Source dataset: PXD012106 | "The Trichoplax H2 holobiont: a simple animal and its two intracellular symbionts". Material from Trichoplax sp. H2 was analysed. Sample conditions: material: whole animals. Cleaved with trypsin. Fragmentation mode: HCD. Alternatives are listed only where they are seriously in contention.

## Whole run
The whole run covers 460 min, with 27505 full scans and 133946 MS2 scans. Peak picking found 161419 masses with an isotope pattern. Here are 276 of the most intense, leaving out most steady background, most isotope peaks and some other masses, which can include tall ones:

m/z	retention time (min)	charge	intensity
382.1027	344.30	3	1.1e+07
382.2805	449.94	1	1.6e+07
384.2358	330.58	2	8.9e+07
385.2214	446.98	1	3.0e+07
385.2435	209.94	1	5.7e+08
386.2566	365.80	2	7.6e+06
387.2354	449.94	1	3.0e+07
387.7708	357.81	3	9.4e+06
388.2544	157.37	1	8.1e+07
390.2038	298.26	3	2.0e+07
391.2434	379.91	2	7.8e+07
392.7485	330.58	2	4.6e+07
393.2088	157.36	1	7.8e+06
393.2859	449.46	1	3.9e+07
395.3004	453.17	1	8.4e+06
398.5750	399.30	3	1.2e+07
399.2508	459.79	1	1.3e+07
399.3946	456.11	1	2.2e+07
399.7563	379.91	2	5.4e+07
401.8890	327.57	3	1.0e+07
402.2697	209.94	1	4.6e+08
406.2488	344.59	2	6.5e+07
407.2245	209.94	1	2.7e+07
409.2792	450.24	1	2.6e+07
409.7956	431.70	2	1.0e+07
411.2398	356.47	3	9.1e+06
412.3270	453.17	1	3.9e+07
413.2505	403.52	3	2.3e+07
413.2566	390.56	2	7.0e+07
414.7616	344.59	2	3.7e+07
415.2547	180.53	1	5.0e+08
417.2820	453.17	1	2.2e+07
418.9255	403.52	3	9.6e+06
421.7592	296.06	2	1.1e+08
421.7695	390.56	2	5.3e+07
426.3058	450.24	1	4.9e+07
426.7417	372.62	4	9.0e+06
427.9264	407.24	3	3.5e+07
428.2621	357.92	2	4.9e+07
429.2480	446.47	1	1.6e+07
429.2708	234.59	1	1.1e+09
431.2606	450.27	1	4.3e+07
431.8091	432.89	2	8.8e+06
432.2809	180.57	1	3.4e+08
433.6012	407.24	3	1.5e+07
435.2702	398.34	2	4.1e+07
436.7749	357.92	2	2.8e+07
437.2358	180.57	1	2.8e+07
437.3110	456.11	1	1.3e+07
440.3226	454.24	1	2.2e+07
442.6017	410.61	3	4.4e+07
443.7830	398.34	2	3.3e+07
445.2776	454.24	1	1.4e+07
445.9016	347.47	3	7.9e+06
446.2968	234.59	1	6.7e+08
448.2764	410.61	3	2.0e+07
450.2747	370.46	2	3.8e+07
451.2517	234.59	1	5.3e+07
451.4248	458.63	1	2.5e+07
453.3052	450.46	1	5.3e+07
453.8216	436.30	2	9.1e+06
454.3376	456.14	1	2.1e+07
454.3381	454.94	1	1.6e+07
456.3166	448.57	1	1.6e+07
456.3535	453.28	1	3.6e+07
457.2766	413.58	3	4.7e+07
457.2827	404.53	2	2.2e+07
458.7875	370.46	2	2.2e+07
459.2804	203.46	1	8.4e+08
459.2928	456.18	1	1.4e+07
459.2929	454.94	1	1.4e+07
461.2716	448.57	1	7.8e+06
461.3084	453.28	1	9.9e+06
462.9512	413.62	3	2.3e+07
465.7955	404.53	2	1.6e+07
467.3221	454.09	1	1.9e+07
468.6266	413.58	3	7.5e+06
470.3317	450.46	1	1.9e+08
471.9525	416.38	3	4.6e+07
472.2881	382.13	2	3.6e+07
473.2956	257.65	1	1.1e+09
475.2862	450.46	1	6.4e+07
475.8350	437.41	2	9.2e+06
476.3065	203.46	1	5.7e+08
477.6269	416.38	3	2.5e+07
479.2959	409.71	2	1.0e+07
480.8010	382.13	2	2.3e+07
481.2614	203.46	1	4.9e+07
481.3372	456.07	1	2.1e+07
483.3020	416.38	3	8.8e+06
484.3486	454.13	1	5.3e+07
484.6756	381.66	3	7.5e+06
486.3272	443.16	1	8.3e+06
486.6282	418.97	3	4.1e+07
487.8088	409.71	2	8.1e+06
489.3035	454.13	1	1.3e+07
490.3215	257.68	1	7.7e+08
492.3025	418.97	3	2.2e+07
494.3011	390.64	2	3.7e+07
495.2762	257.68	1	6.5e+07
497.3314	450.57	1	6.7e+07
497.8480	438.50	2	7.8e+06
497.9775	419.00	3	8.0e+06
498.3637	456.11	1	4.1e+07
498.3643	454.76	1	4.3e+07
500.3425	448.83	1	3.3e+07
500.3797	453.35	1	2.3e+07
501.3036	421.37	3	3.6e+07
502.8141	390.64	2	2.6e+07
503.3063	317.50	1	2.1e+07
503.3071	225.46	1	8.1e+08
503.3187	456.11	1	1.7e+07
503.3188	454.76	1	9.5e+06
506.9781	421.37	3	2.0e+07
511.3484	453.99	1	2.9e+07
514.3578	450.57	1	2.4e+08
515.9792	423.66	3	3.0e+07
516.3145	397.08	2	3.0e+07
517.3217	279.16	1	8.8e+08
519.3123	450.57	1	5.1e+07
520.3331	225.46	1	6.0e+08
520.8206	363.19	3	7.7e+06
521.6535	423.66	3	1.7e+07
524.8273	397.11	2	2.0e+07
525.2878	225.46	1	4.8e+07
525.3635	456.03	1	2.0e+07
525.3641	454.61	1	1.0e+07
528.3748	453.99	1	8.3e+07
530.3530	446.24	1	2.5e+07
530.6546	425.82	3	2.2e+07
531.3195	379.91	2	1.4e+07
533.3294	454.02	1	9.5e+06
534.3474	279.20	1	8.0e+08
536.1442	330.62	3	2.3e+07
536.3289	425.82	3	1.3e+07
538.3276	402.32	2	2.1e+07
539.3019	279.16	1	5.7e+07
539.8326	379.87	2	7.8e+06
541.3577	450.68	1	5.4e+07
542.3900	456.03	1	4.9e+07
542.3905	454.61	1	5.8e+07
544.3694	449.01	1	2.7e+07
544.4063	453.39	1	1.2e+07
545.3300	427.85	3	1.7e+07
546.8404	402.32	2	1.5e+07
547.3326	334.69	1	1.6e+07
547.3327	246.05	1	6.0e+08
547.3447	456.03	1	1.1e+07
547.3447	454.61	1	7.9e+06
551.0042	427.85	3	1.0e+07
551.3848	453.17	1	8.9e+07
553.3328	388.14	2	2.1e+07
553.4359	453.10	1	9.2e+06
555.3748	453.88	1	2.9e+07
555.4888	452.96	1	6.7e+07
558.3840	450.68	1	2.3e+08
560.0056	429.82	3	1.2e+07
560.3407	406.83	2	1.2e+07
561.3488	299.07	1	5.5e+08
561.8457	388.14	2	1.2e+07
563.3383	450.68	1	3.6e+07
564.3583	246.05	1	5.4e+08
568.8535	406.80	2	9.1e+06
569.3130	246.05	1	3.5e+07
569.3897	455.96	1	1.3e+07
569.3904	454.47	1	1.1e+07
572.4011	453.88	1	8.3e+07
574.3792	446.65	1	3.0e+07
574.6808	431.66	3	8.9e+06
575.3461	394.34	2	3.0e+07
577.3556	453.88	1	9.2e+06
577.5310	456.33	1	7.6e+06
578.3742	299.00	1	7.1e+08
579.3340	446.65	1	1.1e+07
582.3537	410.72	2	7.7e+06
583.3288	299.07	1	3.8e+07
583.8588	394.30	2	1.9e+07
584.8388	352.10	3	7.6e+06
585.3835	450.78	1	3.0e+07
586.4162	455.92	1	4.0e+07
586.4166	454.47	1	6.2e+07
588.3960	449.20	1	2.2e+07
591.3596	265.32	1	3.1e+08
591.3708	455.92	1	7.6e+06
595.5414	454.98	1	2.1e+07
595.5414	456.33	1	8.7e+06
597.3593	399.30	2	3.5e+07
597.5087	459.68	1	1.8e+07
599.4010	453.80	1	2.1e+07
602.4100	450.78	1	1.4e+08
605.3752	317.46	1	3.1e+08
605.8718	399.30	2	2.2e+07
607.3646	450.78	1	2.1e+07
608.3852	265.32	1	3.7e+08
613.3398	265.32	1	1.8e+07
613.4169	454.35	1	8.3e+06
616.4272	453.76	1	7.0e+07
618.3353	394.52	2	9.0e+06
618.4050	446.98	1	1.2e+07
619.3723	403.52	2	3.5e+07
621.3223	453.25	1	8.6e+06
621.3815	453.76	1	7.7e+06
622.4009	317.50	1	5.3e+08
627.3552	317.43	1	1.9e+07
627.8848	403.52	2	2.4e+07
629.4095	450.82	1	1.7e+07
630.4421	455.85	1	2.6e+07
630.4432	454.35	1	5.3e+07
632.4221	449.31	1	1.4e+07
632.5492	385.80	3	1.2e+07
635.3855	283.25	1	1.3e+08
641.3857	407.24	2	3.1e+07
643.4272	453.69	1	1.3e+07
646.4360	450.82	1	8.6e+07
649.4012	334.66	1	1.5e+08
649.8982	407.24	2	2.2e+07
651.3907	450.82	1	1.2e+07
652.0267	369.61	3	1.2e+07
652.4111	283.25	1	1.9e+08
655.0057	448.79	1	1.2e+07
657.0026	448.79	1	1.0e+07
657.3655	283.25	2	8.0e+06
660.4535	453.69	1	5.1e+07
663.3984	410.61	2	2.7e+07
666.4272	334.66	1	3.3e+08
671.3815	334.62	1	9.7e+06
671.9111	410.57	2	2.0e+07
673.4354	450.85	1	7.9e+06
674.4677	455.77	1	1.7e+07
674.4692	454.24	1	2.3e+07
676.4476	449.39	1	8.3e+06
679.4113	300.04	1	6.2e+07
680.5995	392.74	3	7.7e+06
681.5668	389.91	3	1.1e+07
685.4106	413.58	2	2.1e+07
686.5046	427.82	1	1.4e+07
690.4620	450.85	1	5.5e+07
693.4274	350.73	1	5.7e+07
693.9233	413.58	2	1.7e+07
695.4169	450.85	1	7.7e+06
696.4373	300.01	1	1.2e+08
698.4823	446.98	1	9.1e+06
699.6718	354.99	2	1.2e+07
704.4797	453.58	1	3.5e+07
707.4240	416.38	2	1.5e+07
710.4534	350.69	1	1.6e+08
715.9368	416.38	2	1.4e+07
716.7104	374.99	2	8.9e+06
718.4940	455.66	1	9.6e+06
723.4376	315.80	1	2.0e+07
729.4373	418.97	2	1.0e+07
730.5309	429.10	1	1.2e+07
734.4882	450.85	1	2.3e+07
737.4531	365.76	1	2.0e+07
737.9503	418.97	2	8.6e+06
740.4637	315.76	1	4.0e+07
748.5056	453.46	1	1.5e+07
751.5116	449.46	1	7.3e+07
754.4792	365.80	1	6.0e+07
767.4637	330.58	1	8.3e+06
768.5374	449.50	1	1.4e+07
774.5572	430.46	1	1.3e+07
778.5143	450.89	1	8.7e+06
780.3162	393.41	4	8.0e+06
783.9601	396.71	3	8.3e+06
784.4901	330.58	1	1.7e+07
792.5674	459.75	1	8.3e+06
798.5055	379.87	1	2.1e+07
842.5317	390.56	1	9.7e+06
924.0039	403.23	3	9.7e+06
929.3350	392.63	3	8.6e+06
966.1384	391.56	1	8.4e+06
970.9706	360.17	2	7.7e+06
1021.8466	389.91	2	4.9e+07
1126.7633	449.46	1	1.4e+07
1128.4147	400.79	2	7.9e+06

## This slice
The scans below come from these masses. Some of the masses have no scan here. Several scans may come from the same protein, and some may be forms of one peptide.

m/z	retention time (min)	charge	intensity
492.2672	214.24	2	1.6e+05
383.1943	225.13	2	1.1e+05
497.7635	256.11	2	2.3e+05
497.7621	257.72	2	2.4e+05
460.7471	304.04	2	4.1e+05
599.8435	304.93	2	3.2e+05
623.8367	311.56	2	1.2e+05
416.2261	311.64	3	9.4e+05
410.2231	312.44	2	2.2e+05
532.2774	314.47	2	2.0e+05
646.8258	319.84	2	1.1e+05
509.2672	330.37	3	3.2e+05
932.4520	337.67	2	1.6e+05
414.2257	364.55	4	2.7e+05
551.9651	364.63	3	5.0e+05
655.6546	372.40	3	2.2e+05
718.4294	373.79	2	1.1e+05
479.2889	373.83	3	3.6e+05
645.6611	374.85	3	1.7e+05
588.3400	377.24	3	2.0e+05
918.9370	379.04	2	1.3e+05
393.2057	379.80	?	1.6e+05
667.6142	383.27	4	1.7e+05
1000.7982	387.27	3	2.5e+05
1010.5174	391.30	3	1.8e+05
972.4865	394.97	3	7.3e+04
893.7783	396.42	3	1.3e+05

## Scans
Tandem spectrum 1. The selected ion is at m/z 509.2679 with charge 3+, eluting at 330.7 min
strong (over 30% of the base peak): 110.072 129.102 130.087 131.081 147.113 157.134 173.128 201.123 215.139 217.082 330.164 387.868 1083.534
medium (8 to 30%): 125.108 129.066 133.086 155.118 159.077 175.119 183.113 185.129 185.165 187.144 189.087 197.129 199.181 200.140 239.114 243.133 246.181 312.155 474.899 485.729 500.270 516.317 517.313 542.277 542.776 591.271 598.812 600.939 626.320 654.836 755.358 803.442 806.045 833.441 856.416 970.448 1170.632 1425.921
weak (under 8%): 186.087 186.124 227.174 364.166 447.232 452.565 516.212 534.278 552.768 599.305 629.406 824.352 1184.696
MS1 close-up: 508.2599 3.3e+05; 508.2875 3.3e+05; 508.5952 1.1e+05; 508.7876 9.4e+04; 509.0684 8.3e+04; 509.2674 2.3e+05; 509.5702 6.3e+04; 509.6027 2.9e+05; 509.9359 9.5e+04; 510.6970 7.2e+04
Annotated peaks:
y1: 147.113
y2: 246.181
y5: 626.320
y6: 755.358
y7: 856.416
y8: 970.448
y8^2: 485.729
y9: 1083.534
y9^2: 542.277
y10^2: 598.812
b2: 201.123
b3: 330.164
y1-H2O: 129.102
y1-NH3: 130.087
y11-NH3^2: 654.836
b2-H2O: 183.113
b3-H2O: 312.155
a2: 173.128
internal-SE-CO: 189.087
internal-II-CO: 199.181
internal-EI-CO: 215.139
internal-SE: 217.082
internal-II: 227.174
internal-EI: 243.133
imm(H): 110.072
y9^2 iso1: 542.776
Suggested sequence: LSEIINTEHENVK [99%]

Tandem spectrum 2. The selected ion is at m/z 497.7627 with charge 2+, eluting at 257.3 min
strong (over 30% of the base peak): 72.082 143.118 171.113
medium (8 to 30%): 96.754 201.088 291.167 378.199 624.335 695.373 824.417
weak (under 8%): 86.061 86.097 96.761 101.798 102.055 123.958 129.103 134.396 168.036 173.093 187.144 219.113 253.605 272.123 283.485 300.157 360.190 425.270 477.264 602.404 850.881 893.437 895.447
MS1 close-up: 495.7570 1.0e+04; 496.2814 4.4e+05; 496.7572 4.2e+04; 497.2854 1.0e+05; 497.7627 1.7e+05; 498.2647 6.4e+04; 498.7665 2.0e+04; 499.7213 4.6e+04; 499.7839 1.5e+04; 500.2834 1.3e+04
Annotated peaks:
y3: 291.167
y4: 378.199
y5: 477.264
y6: 624.335
y7: 695.373
y8: 824.417
y9: 895.447
b2: 171.113
b3: 300.157
y1-H2O: 129.103
y4-H2O: 360.190
a2: 143.118
internal-AE-CO: 173.093
internal-AE: 201.088
internal-AF: 219.113
internal-AEA: 272.123
imm(V): 72.082
imm(E): 102.055
Suggested sequence: VAEAFVSSGK [99%]

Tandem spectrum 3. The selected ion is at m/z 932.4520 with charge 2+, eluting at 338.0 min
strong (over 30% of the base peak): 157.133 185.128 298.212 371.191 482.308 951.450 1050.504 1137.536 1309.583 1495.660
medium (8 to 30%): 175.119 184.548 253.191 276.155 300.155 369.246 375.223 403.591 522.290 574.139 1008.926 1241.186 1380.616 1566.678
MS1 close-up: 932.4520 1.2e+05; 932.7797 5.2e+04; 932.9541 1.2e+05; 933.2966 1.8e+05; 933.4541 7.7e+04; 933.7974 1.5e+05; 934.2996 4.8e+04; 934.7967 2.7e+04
Annotated peaks:
y2: 276.155
y3: 375.223
y4: 522.290
y8: 951.450
y9: 1050.504
y10: 1137.536
y12: 1309.583
y13: 1380.616
y14: 1495.660
y15: 1566.678
b2: 185.128
b3: 298.212
b4: 369.246
a2: 157.133
internal-LAD: 300.155
internal-ALAD: 371.191
Suggested sequence: LALADAGDSVEDANFVEK [99%]

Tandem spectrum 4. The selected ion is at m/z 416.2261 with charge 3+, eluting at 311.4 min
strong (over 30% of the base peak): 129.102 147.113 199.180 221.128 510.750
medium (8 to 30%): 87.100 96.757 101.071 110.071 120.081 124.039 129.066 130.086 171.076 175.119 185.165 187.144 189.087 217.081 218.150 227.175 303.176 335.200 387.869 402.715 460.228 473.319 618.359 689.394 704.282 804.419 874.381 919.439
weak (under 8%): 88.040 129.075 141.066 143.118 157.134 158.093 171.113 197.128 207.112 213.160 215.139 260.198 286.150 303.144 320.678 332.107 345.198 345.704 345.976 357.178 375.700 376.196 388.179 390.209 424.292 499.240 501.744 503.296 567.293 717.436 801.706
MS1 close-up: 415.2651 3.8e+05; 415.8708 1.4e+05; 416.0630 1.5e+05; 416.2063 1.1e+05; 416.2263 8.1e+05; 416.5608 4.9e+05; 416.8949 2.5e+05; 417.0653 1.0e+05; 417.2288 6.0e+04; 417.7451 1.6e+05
Annotated peaks:
y1: 147.113
y2: 218.150
y4: 473.319
y6: 689.394
y6^2: 345.198
y7: 804.419
y7^2: 402.715
y8: 919.439
y8^2: 460.228
y9^2: 510.750
y10^2: 567.293
b2: 227.175
y1-H2O: 129.102
y1-NH3: 130.086
y9-H2O^2: 501.744
a2: 199.180
internal-VA-CO: 143.118
internal-VA: 171.113
internal-IT-CO: 187.144
internal-TD-CO: 189.087
internal-IT-H2O: 197.128
internal-IT: 215.139
internal-TD: 217.081
internal-TDD: 332.107
imm(D): 88.040
Suggested sequence: LITDDTDRVAK [99%]

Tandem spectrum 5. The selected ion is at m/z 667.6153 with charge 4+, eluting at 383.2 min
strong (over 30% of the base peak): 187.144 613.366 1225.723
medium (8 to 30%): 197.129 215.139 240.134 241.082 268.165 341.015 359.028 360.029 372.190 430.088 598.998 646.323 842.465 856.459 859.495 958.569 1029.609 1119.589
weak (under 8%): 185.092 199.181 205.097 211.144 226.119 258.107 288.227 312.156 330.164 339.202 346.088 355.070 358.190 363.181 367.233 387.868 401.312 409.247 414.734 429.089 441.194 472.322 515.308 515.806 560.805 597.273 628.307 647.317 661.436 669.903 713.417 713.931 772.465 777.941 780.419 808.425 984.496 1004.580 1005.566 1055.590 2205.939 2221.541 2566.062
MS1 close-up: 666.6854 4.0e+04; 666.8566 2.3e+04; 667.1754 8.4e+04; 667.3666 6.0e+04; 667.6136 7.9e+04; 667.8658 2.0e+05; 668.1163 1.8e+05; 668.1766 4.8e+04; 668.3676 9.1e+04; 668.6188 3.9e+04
Annotated peaks:
y4: 472.322
y7: 772.465
y8: 859.495
y9: 958.569
y10: 1029.609
y10^2: 515.308
y12: 1225.723
y12^2: 613.366
y12^3: 409.247
y13^2: 669.903
y14^2: 713.417
y15^2: 777.941
y16^2: 842.465
b2: 205.097
b6: 646.323
b7^2: 372.190
b8: 856.459
b9: 984.496
b6-H2O: 628.307
b7-H2O^2: 363.181
internal-PS: 185.092
internal-PV: 197.129
internal-PI: 211.144
internal-QE: 258.107
internal-PVA: 268.165
internal-ESI-H2O: 312.156
internal-ESI: 330.164
internal-PIQ: 339.202
internal-PVAV: 367.233
y10^2 iso1: 515.806
Suggested sequence: GFEKPSPIQEESIPVAVSGKDIIAR [99%]

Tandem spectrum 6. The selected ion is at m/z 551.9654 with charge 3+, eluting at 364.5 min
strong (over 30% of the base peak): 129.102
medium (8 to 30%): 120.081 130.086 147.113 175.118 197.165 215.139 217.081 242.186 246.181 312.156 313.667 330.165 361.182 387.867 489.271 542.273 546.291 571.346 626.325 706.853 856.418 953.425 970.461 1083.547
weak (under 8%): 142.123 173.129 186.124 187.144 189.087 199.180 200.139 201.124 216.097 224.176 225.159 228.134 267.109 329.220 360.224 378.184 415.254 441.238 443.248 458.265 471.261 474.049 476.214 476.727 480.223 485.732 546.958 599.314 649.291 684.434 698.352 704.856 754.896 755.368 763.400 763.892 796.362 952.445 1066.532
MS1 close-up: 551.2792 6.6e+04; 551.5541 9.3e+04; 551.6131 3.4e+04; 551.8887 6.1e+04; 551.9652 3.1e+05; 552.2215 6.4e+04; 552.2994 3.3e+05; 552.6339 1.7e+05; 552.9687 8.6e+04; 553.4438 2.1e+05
Relative to scan 1, this peptide measures about 128.09 Da heavier. The peaks in common include that scan's y2, y5, y6, y7, y8, y8^2, y9 and y9^2. Shifted by that mass: scan 1's b2 to 329.220 (b3 here), b3 to 458.265 (b4 here).
Annotated peaks:
y1: 147.113
y2: 246.181
y3: 360.224
y4: 489.271
y5: 626.325
y5^2: 313.667
y6: 755.368
y6^2: 378.184
y7: 856.418
y8: 970.461
y8^2: 485.732
y9: 1083.547
y9^2: 542.273
y12^2: 706.853
y13^2: 763.400
b2: 242.186
b3: 329.220
b4: 458.265
b5: 571.346
b6: 684.434
b12^2: 704.856
y1-H2O: 129.102
y1-NH3: 130.086
y4-H2O: 471.261
y8-H2O: 952.445
y8-NH3: 953.425
y8-H2O^2: 476.727
b2-H2O: 224.176
b2-NH3: 225.159
b4-NH3: 441.238
p-NH3^3: 546.291
internal-LS-CO: 173.129
internal-SE-CO: 189.087
internal-IN-CO: 200.139
internal-LS: 201.124
internal-NT: 216.097
internal-SE: 217.081
internal-IN: 228.134
internal-EH: 267.109
internal-LSE-H2O: 312.156
internal-LSE: 330.165
internal-LSEI: 443.248
internal-HENV: 480.223
Suggested sequence: KLSEIINTEHENVK [99%]

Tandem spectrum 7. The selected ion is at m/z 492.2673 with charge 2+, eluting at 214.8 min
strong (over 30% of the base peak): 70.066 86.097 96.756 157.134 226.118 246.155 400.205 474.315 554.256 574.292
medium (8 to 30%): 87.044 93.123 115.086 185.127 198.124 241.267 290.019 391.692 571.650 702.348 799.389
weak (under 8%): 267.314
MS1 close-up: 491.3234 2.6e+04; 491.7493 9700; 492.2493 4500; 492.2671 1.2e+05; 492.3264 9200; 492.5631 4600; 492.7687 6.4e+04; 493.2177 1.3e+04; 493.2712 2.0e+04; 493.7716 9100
Annotated peaks:
y2: 246.155
y5: 574.292
y6: 702.348
y7^2: 400.205
b2: 185.127
y7-NH3^2: 391.692
a2: 157.134
internal-PQ-CO: 198.124
internal-PQ: 226.118
internal-PQNVD: 554.256
imm(P): 70.066
imm(L/I): 86.097
Suggested sequence: AIPQNVDAR [99%]

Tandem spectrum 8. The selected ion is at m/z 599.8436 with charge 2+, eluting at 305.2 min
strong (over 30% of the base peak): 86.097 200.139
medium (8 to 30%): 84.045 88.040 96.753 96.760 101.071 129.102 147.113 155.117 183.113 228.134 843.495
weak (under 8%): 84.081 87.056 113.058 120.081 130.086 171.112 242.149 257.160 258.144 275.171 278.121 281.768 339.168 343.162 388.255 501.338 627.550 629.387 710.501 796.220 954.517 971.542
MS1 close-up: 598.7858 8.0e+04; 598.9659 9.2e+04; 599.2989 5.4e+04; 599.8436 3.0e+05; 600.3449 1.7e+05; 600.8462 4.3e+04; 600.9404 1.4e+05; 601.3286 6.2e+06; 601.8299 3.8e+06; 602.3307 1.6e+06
Annotated peaks:
y1: 147.113
y2: 275.171
y3: 388.255
y4: 501.338
y7: 843.495
y8: 971.542
b2: 228.134
y1-H2O: 129.102
y1-NH3: 130.086
y2-H2O: 257.160
y2-NH3: 258.144
y8-NH3: 954.517
b3-NH3: 339.168
a1: 87.056
a2: 200.139
internal-LQ: 242.149
internal-QDV: 343.162
imm(Q-NH3): 84.045
imm(K-NH3): 84.081
imm(L/I): 86.097
imm(D): 88.040
imm(Q): 101.071
Suggested sequence: NLQDVQIIQK [99%]

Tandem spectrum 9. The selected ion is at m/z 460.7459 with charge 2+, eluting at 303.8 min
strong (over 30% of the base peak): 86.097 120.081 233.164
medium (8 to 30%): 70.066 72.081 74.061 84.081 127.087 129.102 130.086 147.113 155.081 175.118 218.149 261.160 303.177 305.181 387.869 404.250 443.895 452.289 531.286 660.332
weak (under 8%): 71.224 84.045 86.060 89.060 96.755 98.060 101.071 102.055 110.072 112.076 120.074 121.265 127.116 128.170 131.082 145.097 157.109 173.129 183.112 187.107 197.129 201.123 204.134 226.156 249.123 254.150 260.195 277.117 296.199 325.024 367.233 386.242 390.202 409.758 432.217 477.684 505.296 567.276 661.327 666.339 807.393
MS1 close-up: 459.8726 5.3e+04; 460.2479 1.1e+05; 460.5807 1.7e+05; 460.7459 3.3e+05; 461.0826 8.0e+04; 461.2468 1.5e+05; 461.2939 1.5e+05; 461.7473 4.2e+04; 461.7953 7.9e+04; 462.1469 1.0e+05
Annotated peaks:
y1: 175.118
y2: 303.177
y3: 432.217
y4: 531.286
y5: 660.332
y6: 807.393
b2: 261.160
b3: 390.202
y1-H2O: 157.109
a2: 233.164
internal-FE-CO: 249.123
internal-FE: 277.117
imm(V): 72.081
imm(E-H2O): 84.045
imm(L/I): 86.097
imm(Q): 101.071
imm(E): 102.055
imm(F): 120.081
Suggested sequence: LFEVEQR [99%]
Further peaks fit a co-eluting peptide: GPVVDFTGK/2 at m/z 460.25, with y1 147.113, b2 155.081, y2 204.134, b3 254.150, y3 305.181, y5 567.276, y6 666.339

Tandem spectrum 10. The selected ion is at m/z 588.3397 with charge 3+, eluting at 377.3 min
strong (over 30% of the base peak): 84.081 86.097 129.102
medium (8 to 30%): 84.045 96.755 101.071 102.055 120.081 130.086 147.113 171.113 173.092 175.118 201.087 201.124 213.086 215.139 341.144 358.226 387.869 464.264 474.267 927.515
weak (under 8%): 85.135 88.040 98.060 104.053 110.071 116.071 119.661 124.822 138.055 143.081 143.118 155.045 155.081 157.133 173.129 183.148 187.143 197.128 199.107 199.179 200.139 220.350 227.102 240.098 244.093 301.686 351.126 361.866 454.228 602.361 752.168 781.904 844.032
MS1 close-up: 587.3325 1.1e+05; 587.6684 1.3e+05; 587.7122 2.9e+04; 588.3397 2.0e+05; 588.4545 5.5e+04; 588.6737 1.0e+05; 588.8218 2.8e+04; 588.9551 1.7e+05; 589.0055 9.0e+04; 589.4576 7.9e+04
Annotated peaks:
y1: 175.118
y4: 474.267
y5: 602.361
y5^2: 301.686
y6^2: 358.226
y8: 927.515
y8^2: 464.264
b4: 454.228
a2: 183.148
internal-PEN: 341.144
imm(E-H2O): 84.045
imm(K-NH3): 84.081
imm(L/I): 86.097
imm(D): 88.040
imm(E): 102.055
Suggested sequence: LPENIVAVPDIKEAVR [90%]

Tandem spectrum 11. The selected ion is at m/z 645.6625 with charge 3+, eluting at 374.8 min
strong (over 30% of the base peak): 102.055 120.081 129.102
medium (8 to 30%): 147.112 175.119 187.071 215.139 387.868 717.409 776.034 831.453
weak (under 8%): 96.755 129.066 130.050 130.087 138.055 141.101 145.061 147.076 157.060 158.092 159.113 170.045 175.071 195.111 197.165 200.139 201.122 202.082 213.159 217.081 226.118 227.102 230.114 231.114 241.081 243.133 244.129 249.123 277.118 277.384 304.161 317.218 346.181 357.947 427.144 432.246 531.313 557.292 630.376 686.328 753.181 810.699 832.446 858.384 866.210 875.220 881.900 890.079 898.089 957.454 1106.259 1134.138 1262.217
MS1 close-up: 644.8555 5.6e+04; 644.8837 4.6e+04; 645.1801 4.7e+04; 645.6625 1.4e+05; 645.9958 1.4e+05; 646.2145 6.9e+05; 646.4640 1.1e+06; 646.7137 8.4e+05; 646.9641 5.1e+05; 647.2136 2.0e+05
Annotated peaks:
y1: 147.112
y3: 317.218
y3^2: 159.113
y4: 432.246
y5: 531.313
y6: 630.376
y7: 717.409
y8: 831.453
b2: 175.071
b8: 858.384
b9: 957.454
y1-H2O: 129.102
y1-NH3: 130.087
b2-H2O: 157.060
a2: 147.076
imm(E): 102.055
imm(F): 120.081
Suggested sequence: SSEAKEPEVFNSVVDGLK [99%]

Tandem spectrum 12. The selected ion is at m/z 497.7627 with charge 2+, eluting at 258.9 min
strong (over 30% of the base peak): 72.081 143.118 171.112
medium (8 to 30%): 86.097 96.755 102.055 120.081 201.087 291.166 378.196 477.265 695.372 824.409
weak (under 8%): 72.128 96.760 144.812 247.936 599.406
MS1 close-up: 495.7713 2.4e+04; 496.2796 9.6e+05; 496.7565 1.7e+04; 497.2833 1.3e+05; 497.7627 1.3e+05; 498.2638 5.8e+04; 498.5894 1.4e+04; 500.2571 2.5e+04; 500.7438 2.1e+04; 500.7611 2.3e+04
Same precursor as scan 2, but 2 min later. Recurring here: scan 2's b2, y3, y4, y5, y7 and y8.
Annotated peaks:
y3: 291.166
y4: 378.196
y5: 477.265
y7: 695.372
y8: 824.409
b2: 171.112
a2: 143.118
internal-AE: 201.087
imm(V): 72.081
imm(E): 102.055
imm(F): 120.081
Suggested sequence: VAEAFVSSGK [99%]

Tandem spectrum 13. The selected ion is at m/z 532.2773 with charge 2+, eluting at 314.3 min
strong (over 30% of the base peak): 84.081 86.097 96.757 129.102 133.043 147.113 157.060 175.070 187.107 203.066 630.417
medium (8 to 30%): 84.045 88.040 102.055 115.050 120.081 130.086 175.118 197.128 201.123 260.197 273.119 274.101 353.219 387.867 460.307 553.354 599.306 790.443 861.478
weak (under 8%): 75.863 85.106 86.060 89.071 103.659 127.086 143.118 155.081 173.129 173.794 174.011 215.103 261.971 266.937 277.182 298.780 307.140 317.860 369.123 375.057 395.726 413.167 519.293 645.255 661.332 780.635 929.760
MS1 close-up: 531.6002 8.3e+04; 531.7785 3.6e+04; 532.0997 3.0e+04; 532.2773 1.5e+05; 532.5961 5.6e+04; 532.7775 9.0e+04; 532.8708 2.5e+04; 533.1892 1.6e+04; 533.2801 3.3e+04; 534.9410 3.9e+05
Annotated peaks:
y1: 147.113
y2: 260.197
y4: 460.307
y6: 630.417
y7: 790.443
y7^2: 395.726
y8: 861.478
b2: 203.066
b3: 274.101
y1-H2O: 129.102
y1-NH3: 130.086
a2: 175.070
internal-IS-CO: 173.129
internal-IS: 201.123
imm(K-NH3): 84.081
imm(L/I): 86.097
imm(D): 88.040
imm(C(cam)): 133.043
Suggested sequence: SDAC[Carbamidomethyl]GISLIK [99%]

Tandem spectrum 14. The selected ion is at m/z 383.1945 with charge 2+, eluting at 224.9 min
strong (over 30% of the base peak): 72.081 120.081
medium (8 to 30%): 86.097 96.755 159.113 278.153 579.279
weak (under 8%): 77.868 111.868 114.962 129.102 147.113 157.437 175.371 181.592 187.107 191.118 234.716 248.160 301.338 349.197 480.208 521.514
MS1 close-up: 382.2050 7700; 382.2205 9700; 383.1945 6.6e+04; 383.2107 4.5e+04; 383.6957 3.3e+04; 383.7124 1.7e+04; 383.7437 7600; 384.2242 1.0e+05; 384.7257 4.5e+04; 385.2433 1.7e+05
Annotated peaks:
y1: 147.113
y2: 278.153
y4: 480.208
y5: 579.279
b2: 187.107
y1-H2O: 129.102
a2: 159.113
imm(V): 72.081
Suggested sequence: VSVSDMK [95%]

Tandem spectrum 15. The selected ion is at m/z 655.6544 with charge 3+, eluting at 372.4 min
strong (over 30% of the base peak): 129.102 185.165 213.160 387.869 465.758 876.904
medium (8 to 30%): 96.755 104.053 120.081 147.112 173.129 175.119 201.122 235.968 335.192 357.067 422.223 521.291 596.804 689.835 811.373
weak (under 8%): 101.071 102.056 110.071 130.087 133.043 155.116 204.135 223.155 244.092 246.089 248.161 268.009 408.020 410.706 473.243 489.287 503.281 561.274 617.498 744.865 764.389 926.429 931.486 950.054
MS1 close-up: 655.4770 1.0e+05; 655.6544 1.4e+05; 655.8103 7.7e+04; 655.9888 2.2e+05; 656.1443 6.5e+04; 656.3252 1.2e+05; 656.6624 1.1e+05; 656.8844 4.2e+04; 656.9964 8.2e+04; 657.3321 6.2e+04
Annotated peaks:
y1: 175.119
y4: 489.287
y8^2: 465.758
y10^2: 596.804
y12^2: 689.835
y14^2: 811.373
y15^2: 876.904
y16^2: 926.429
b2: 213.160
a2: 185.165
internal-NE: 244.092
internal-MN: 246.089
imm(Q): 101.071
imm(E): 102.056
imm(M): 104.053
imm(F): 120.081
Suggested sequence: IVMNEGEFDQALESARR [99%]

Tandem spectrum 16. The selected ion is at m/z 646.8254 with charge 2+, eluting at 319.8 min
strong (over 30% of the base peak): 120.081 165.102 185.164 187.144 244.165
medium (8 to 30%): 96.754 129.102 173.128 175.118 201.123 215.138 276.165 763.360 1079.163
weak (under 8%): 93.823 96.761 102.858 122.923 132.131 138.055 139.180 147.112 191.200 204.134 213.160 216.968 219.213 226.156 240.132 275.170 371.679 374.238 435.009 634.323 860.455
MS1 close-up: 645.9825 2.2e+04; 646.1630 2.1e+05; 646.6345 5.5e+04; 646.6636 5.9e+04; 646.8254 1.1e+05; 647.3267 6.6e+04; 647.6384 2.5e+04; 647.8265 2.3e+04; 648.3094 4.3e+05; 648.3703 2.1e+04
Annotated peaks:
y1: 147.112
y2: 204.134
y3: 275.170
y4: 374.238
y6: 634.323
y7: 763.360
b2: 201.123
y1-H2O: 129.102
a2: 173.128
Suggested sequence: LSDTLEMEVAGK [90%]

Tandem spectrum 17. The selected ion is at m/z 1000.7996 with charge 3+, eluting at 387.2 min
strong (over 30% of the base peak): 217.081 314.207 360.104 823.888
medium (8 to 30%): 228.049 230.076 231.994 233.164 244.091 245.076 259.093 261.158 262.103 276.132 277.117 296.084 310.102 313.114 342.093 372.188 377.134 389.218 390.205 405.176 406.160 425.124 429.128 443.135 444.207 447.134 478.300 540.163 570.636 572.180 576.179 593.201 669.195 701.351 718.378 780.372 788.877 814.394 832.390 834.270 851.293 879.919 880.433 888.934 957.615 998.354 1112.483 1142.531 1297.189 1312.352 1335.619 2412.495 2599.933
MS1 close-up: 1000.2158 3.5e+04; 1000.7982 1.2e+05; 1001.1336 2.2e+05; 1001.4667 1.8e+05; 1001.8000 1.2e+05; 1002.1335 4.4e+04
Annotated peaks:
y2: 262.103
y3: 377.134
y5: 593.201
y7: 851.293
y8: 998.354
b3: 314.207
b6: 718.378
b14^2: 788.877
b15^2: 832.390
b16^2: 888.934
y2-H2O: 244.091
y2-NH3: 245.076
y3-NH3: 360.104
y5-NH3: 576.179
y7-NH3: 834.270
b6-NH3: 701.351
b14-NH3^2: 780.372
b15-NH3^2: 823.888
b16-H2O^2: 879.919
b16-NH3^2: 880.433
internal-ES: 217.081
internal-DN: 230.076
internal-LF-CO: 233.164
internal-EE: 259.093
internal-LF: 261.158
internal-FQ: 276.132
internal-FE: 277.117
internal-KDQ: 372.188
internal-LFQ: 389.218
internal-IFE: 390.205
internal-FQE: 405.176
internal-FEE: 406.160
internal-DQSL: 444.207
Suggested sequence: TVLFQEGDSVEKDQSLIIFEESEDNE [90%]

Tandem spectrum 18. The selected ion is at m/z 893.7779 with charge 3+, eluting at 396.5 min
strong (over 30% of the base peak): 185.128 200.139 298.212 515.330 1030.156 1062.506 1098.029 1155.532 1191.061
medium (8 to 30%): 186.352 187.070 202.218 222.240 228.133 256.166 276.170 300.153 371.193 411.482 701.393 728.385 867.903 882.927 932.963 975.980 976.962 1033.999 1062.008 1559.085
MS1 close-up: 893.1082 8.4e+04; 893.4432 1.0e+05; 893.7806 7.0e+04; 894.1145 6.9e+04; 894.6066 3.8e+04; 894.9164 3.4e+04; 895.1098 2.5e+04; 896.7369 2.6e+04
Annotated peaks:
y5: 515.330
y7: 701.393
y16^2: 882.927
y18^2: 975.980
y20^2: 1062.008
b2: 185.128
b3: 298.212
internal-GGI: 228.133
internal-ALA: 256.166
internal-LAD: 300.153
internal-ALAD: 371.193
y20^2 iso1: 1062.506
Suggested sequence: LALADAGDSVEDANFVEKMADGGILR isolated at M+2 [85%]; LALADAGDSVEDAN[Deamidated]FVEKMADGGILR isolated at M+1 [5%]
The 1 Da shift has two readings: isotope or deamidation.

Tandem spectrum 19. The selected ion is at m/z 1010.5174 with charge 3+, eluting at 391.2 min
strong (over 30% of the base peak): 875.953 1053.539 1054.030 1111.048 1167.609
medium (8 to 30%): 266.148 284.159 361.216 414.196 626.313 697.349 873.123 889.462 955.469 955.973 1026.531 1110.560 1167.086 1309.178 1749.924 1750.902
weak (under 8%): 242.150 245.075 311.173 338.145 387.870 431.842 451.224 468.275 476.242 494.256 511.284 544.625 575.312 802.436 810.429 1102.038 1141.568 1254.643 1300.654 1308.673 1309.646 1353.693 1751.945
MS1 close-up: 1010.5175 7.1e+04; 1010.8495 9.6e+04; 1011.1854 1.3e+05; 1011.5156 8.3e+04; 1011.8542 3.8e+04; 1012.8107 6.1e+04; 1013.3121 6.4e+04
Annotated peaks:
y3: 361.216
y4: 476.242
y5: 575.312
y7: 802.436
y8: 889.462
y9: 1026.531
y10: 1141.568
y11: 1254.643
y12: 1353.693
y16: 1749.924
y17^2: 955.469
y19^2: 1053.539
y20^2: 1110.560
y21^2: 1167.086
y24^2: 1308.673
b3: 242.150
b5: 414.196
b8: 697.349
b9: 810.429
y20-NH3^2: 1102.038
internal-PSV-H2O: 266.148
internal-PSV: 284.159
internal-NPV: 311.173
internal-PSVIN: 511.284
Suggested sequence: ALGGDPSVINPVC[Carbamidomethyl]PADLVIDHSVQVDVSR [99%]

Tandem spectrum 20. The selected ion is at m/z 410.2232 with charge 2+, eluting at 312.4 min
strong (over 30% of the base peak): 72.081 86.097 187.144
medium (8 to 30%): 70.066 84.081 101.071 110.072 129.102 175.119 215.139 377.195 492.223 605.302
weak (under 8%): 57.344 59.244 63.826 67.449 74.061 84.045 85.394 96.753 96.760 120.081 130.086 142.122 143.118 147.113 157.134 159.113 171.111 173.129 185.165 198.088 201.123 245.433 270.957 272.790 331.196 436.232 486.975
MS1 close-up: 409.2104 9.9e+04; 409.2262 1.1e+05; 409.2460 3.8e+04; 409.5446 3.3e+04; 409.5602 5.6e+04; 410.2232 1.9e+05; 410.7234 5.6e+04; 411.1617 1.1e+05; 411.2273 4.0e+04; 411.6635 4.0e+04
Annotated peaks:
y1: 175.119
y3: 377.195
y4: 492.223
y5: 605.302
b2: 215.139
a1: 74.061
a2: 187.144
imm(L/I): 86.097
Suggested sequence: TIIDAMR [90%]

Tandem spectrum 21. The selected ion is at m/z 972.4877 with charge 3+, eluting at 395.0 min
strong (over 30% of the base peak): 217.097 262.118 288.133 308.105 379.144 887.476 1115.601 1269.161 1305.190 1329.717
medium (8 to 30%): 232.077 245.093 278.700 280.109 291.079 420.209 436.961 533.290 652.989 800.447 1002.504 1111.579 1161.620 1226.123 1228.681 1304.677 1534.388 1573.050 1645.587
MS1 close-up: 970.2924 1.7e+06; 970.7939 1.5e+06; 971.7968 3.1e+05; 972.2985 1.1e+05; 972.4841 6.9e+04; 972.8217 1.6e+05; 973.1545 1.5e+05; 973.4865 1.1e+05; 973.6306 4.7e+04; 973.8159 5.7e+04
Annotated peaks:
y4: 420.209
y5: 533.290
y8: 800.447
y9: 887.476
y10: 1002.504
y11: 1115.601
y12: 1228.681
y13: 1329.717
y21^2: 1111.579
y24^2: 1269.161
y25^2: 1304.677
b2: 308.105
b3: 379.144
a2: 280.109
internal-C[Carbamidomethyl]A: 232.077
Suggested sequence: FC[Carbamidomethyl]ASEVNSNVLDHITIIDSPGILSGEK [90%]

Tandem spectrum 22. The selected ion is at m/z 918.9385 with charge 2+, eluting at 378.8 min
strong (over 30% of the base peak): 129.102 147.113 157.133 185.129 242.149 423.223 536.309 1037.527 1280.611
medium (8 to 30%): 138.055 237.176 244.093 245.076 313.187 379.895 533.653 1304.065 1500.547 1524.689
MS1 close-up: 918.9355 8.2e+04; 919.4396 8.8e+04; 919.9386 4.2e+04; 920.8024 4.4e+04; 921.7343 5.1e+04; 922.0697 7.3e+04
Annotated peaks:
y1: 147.113
y3: 423.223
y4: 536.309
y8: 1037.527
y11: 1280.611
y13: 1524.689
b2: 185.129
b3: 242.149
b4: 313.187
y1-H2O: 129.102
a2: 157.133
internal-GAD: 244.093
internal-DE: 245.076
Suggested sequence: ALGADEGGETDWVIFEK [99%]

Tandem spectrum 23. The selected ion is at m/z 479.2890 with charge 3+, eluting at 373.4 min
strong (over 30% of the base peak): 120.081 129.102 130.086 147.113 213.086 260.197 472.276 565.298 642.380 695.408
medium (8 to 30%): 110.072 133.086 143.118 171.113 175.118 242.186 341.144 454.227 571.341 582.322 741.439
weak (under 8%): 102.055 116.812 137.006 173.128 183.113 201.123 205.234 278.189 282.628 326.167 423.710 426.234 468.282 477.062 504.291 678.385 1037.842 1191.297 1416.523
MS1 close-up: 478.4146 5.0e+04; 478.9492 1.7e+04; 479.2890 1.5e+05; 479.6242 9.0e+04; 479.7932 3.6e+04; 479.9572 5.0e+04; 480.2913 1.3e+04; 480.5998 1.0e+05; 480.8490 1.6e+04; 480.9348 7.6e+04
Annotated peaks:
y1: 147.113
y2: 260.197
y4: 472.276
y5: 571.341
y6: 642.380
b2: 242.186
b4: 468.282
b5: 582.322
b6: 695.408
y1-H2O: 129.102
y1-NH3: 130.086
b5-NH3: 565.298
b6-NH3: 678.385
internal-VA-CO: 143.118
internal-VA: 171.113
internal-PD: 213.086
internal-PEN: 341.144
internal-LPEN: 454.227
imm(E): 102.055
Suggested sequence: KLPENIVAVPDIK [99%]

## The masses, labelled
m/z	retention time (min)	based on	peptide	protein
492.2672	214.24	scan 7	AIPQNVDAR	RNA helicase (B3RIJ4)
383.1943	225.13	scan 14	VSVSDMK	Cytoplasmic aconitate hydratase (B3RTH5)
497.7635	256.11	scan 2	VAEAFVSSGK	Glycerol-3-phosphate dehydrogenase [NAD(+)] (B3S8R2)
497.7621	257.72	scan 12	VAEAFVSSGK	Glycerol-3-phosphate dehydrogenase [NAD(+)] (B3S8R2)
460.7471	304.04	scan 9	LFEVEQR	Uncharacterized protein (B3RLI5)
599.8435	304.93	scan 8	NLQDVQIIQK	inositol-polyphosphate 5-phosphatase (B3S8V9)
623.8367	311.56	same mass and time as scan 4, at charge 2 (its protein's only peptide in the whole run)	LITDDTDRVAK	Uncharacterized protein (B3RWH1) (rests on one peptide)
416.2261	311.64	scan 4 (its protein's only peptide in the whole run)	LITDDTDRVAK	Uncharacterized protein (B3RWH1) (rests on one peptide)
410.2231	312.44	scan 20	TIIDAMR	Glycerol-3-phosphate dehydrogenase [NAD(+)] (B3S8R2)
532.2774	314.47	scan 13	SDAC[Carbamidomethyl]GISLIK	Glycerol-3-phosphate dehydrogenase [NAD(+)] (B3S8R2)
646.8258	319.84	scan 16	LSDTLEMEVAGK	Methylcrotonoyl-CoA carboxylase subunit alpha, mitochondrial (B3RIZ4)
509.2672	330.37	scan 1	LSEIINTEHENVK	Glycerol-3-phosphate dehydrogenase [NAD(+)] (B3S8R2)
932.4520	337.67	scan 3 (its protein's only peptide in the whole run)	LALADAGDSVEDANFVEK	leucine--tRNA ligase (B3SBQ2) (rests on one peptide)
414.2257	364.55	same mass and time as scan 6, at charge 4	KLSEIINTEHENVK	Glycerol-3-phosphate dehydrogenase [NAD(+)] (B3S8R2)
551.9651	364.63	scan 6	KLSEIINTEHENVK	Glycerol-3-phosphate dehydrogenase [NAD(+)] (B3S8R2)
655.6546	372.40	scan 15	IVMNEGEFDQALESARR	Methylcrotonoyl-CoA carboxylase subunit alpha, mitochondrial (B3RIZ4)
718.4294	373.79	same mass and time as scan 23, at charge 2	KLPENIVAVPDIK	Glycerol-3-phosphate dehydrogenase [NAD(+)] (B3S8R2)
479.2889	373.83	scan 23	KLPENIVAVPDIK	Glycerol-3-phosphate dehydrogenase [NAD(+)] (B3S8R2)
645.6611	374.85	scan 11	SSEAKEPEVFNSVVDGLK	Uncharacterized protein (B3RLI5)
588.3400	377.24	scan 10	LPENIVAVPDIKEAVR	Glycerol-3-phosphate dehydrogenase [NAD(+)] (B3S8R2)
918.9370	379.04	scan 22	ALGADEGGETDWVIFEK	Uncharacterized protein (B3RLI5)
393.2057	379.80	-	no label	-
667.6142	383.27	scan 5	GFEKPSPIQEESIPVAVSGKDIIAR	RNA helicase (B3RIJ4)
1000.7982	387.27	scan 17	TVLFQEGDSVEKDQSLIIFEESEDNE	Methylcrotonoyl-CoA carboxylase subunit alpha, mitochondrial (B3RIZ4)
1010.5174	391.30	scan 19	ALGGDPSVINPVC[Carbamidomethyl]PADLVIDHSVQVDVSR	Cytoplasmic aconitate hydratase (B3RTH5)
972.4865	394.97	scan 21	FC[Carbamidomethyl]ASEVNSNVLDHITIIDSPGILSGEK	Uncharacterized protein (B3RLI5)
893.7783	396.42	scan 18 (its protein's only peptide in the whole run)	LALADAGDSVEDANFVEKMADGGILR isolated at M+2	leucine--tRNA ligase (B3SBQ2) (rests on one peptide)

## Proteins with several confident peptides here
- Scans 1, 2, 6, 10, 12, 13, 20 and 23: 7 peptides of Glycerol-3-phosphate dehydrogenase [NAD(+)] (TRIADDRAFT_38307, B3S8R2, Trichoplax adhaerens). These scans cover residues 50-63, 69-85, 112-121, 273-282 and 337-343 of its 351 residues.
- Scans 3 and 18: 2 peptides of leucine--tRNA ligase (TRIADDRAFT_61696, B3SBQ2, Trichoplax adhaerens). These scans cover residues 731-756 of its 1130 residues.
- Scans 5 and 7: 2 peptides of RNA helicase (TRIADDRAFT_51339, B3RIJ4, Trichoplax adhaerens). These scans cover residues 70-94 and 399-407 of its 418 residues.
- Scans 9, 11, 21 and 22: 4 peptides of Uncharacterized protein (TRIADDRAFT_18691, B3RLI5, Trichoplax adhaerens). These scans cover residues 7-24, 134-160, 268-274 and 425-441 of its 538 residues.
- Scans 14 and 19: 2 peptides of Cytoplasmic aconitate hydratase (TRIADDRAFT_63287, B3RTH5, Trichoplax adhaerens). These scans cover residues 106-134 and 380-386 of its 891 residues.
- Scans 15, 16 and 17: 3 peptides of Methylcrotonoyl-CoA carboxylase subunit alpha, mitochondrial (TRIADDRAFT_18834, B3RIZ4, Trichoplax adhaerens). These scans cover residues 193-209, 556-567 and 678-703 of its 703 residues.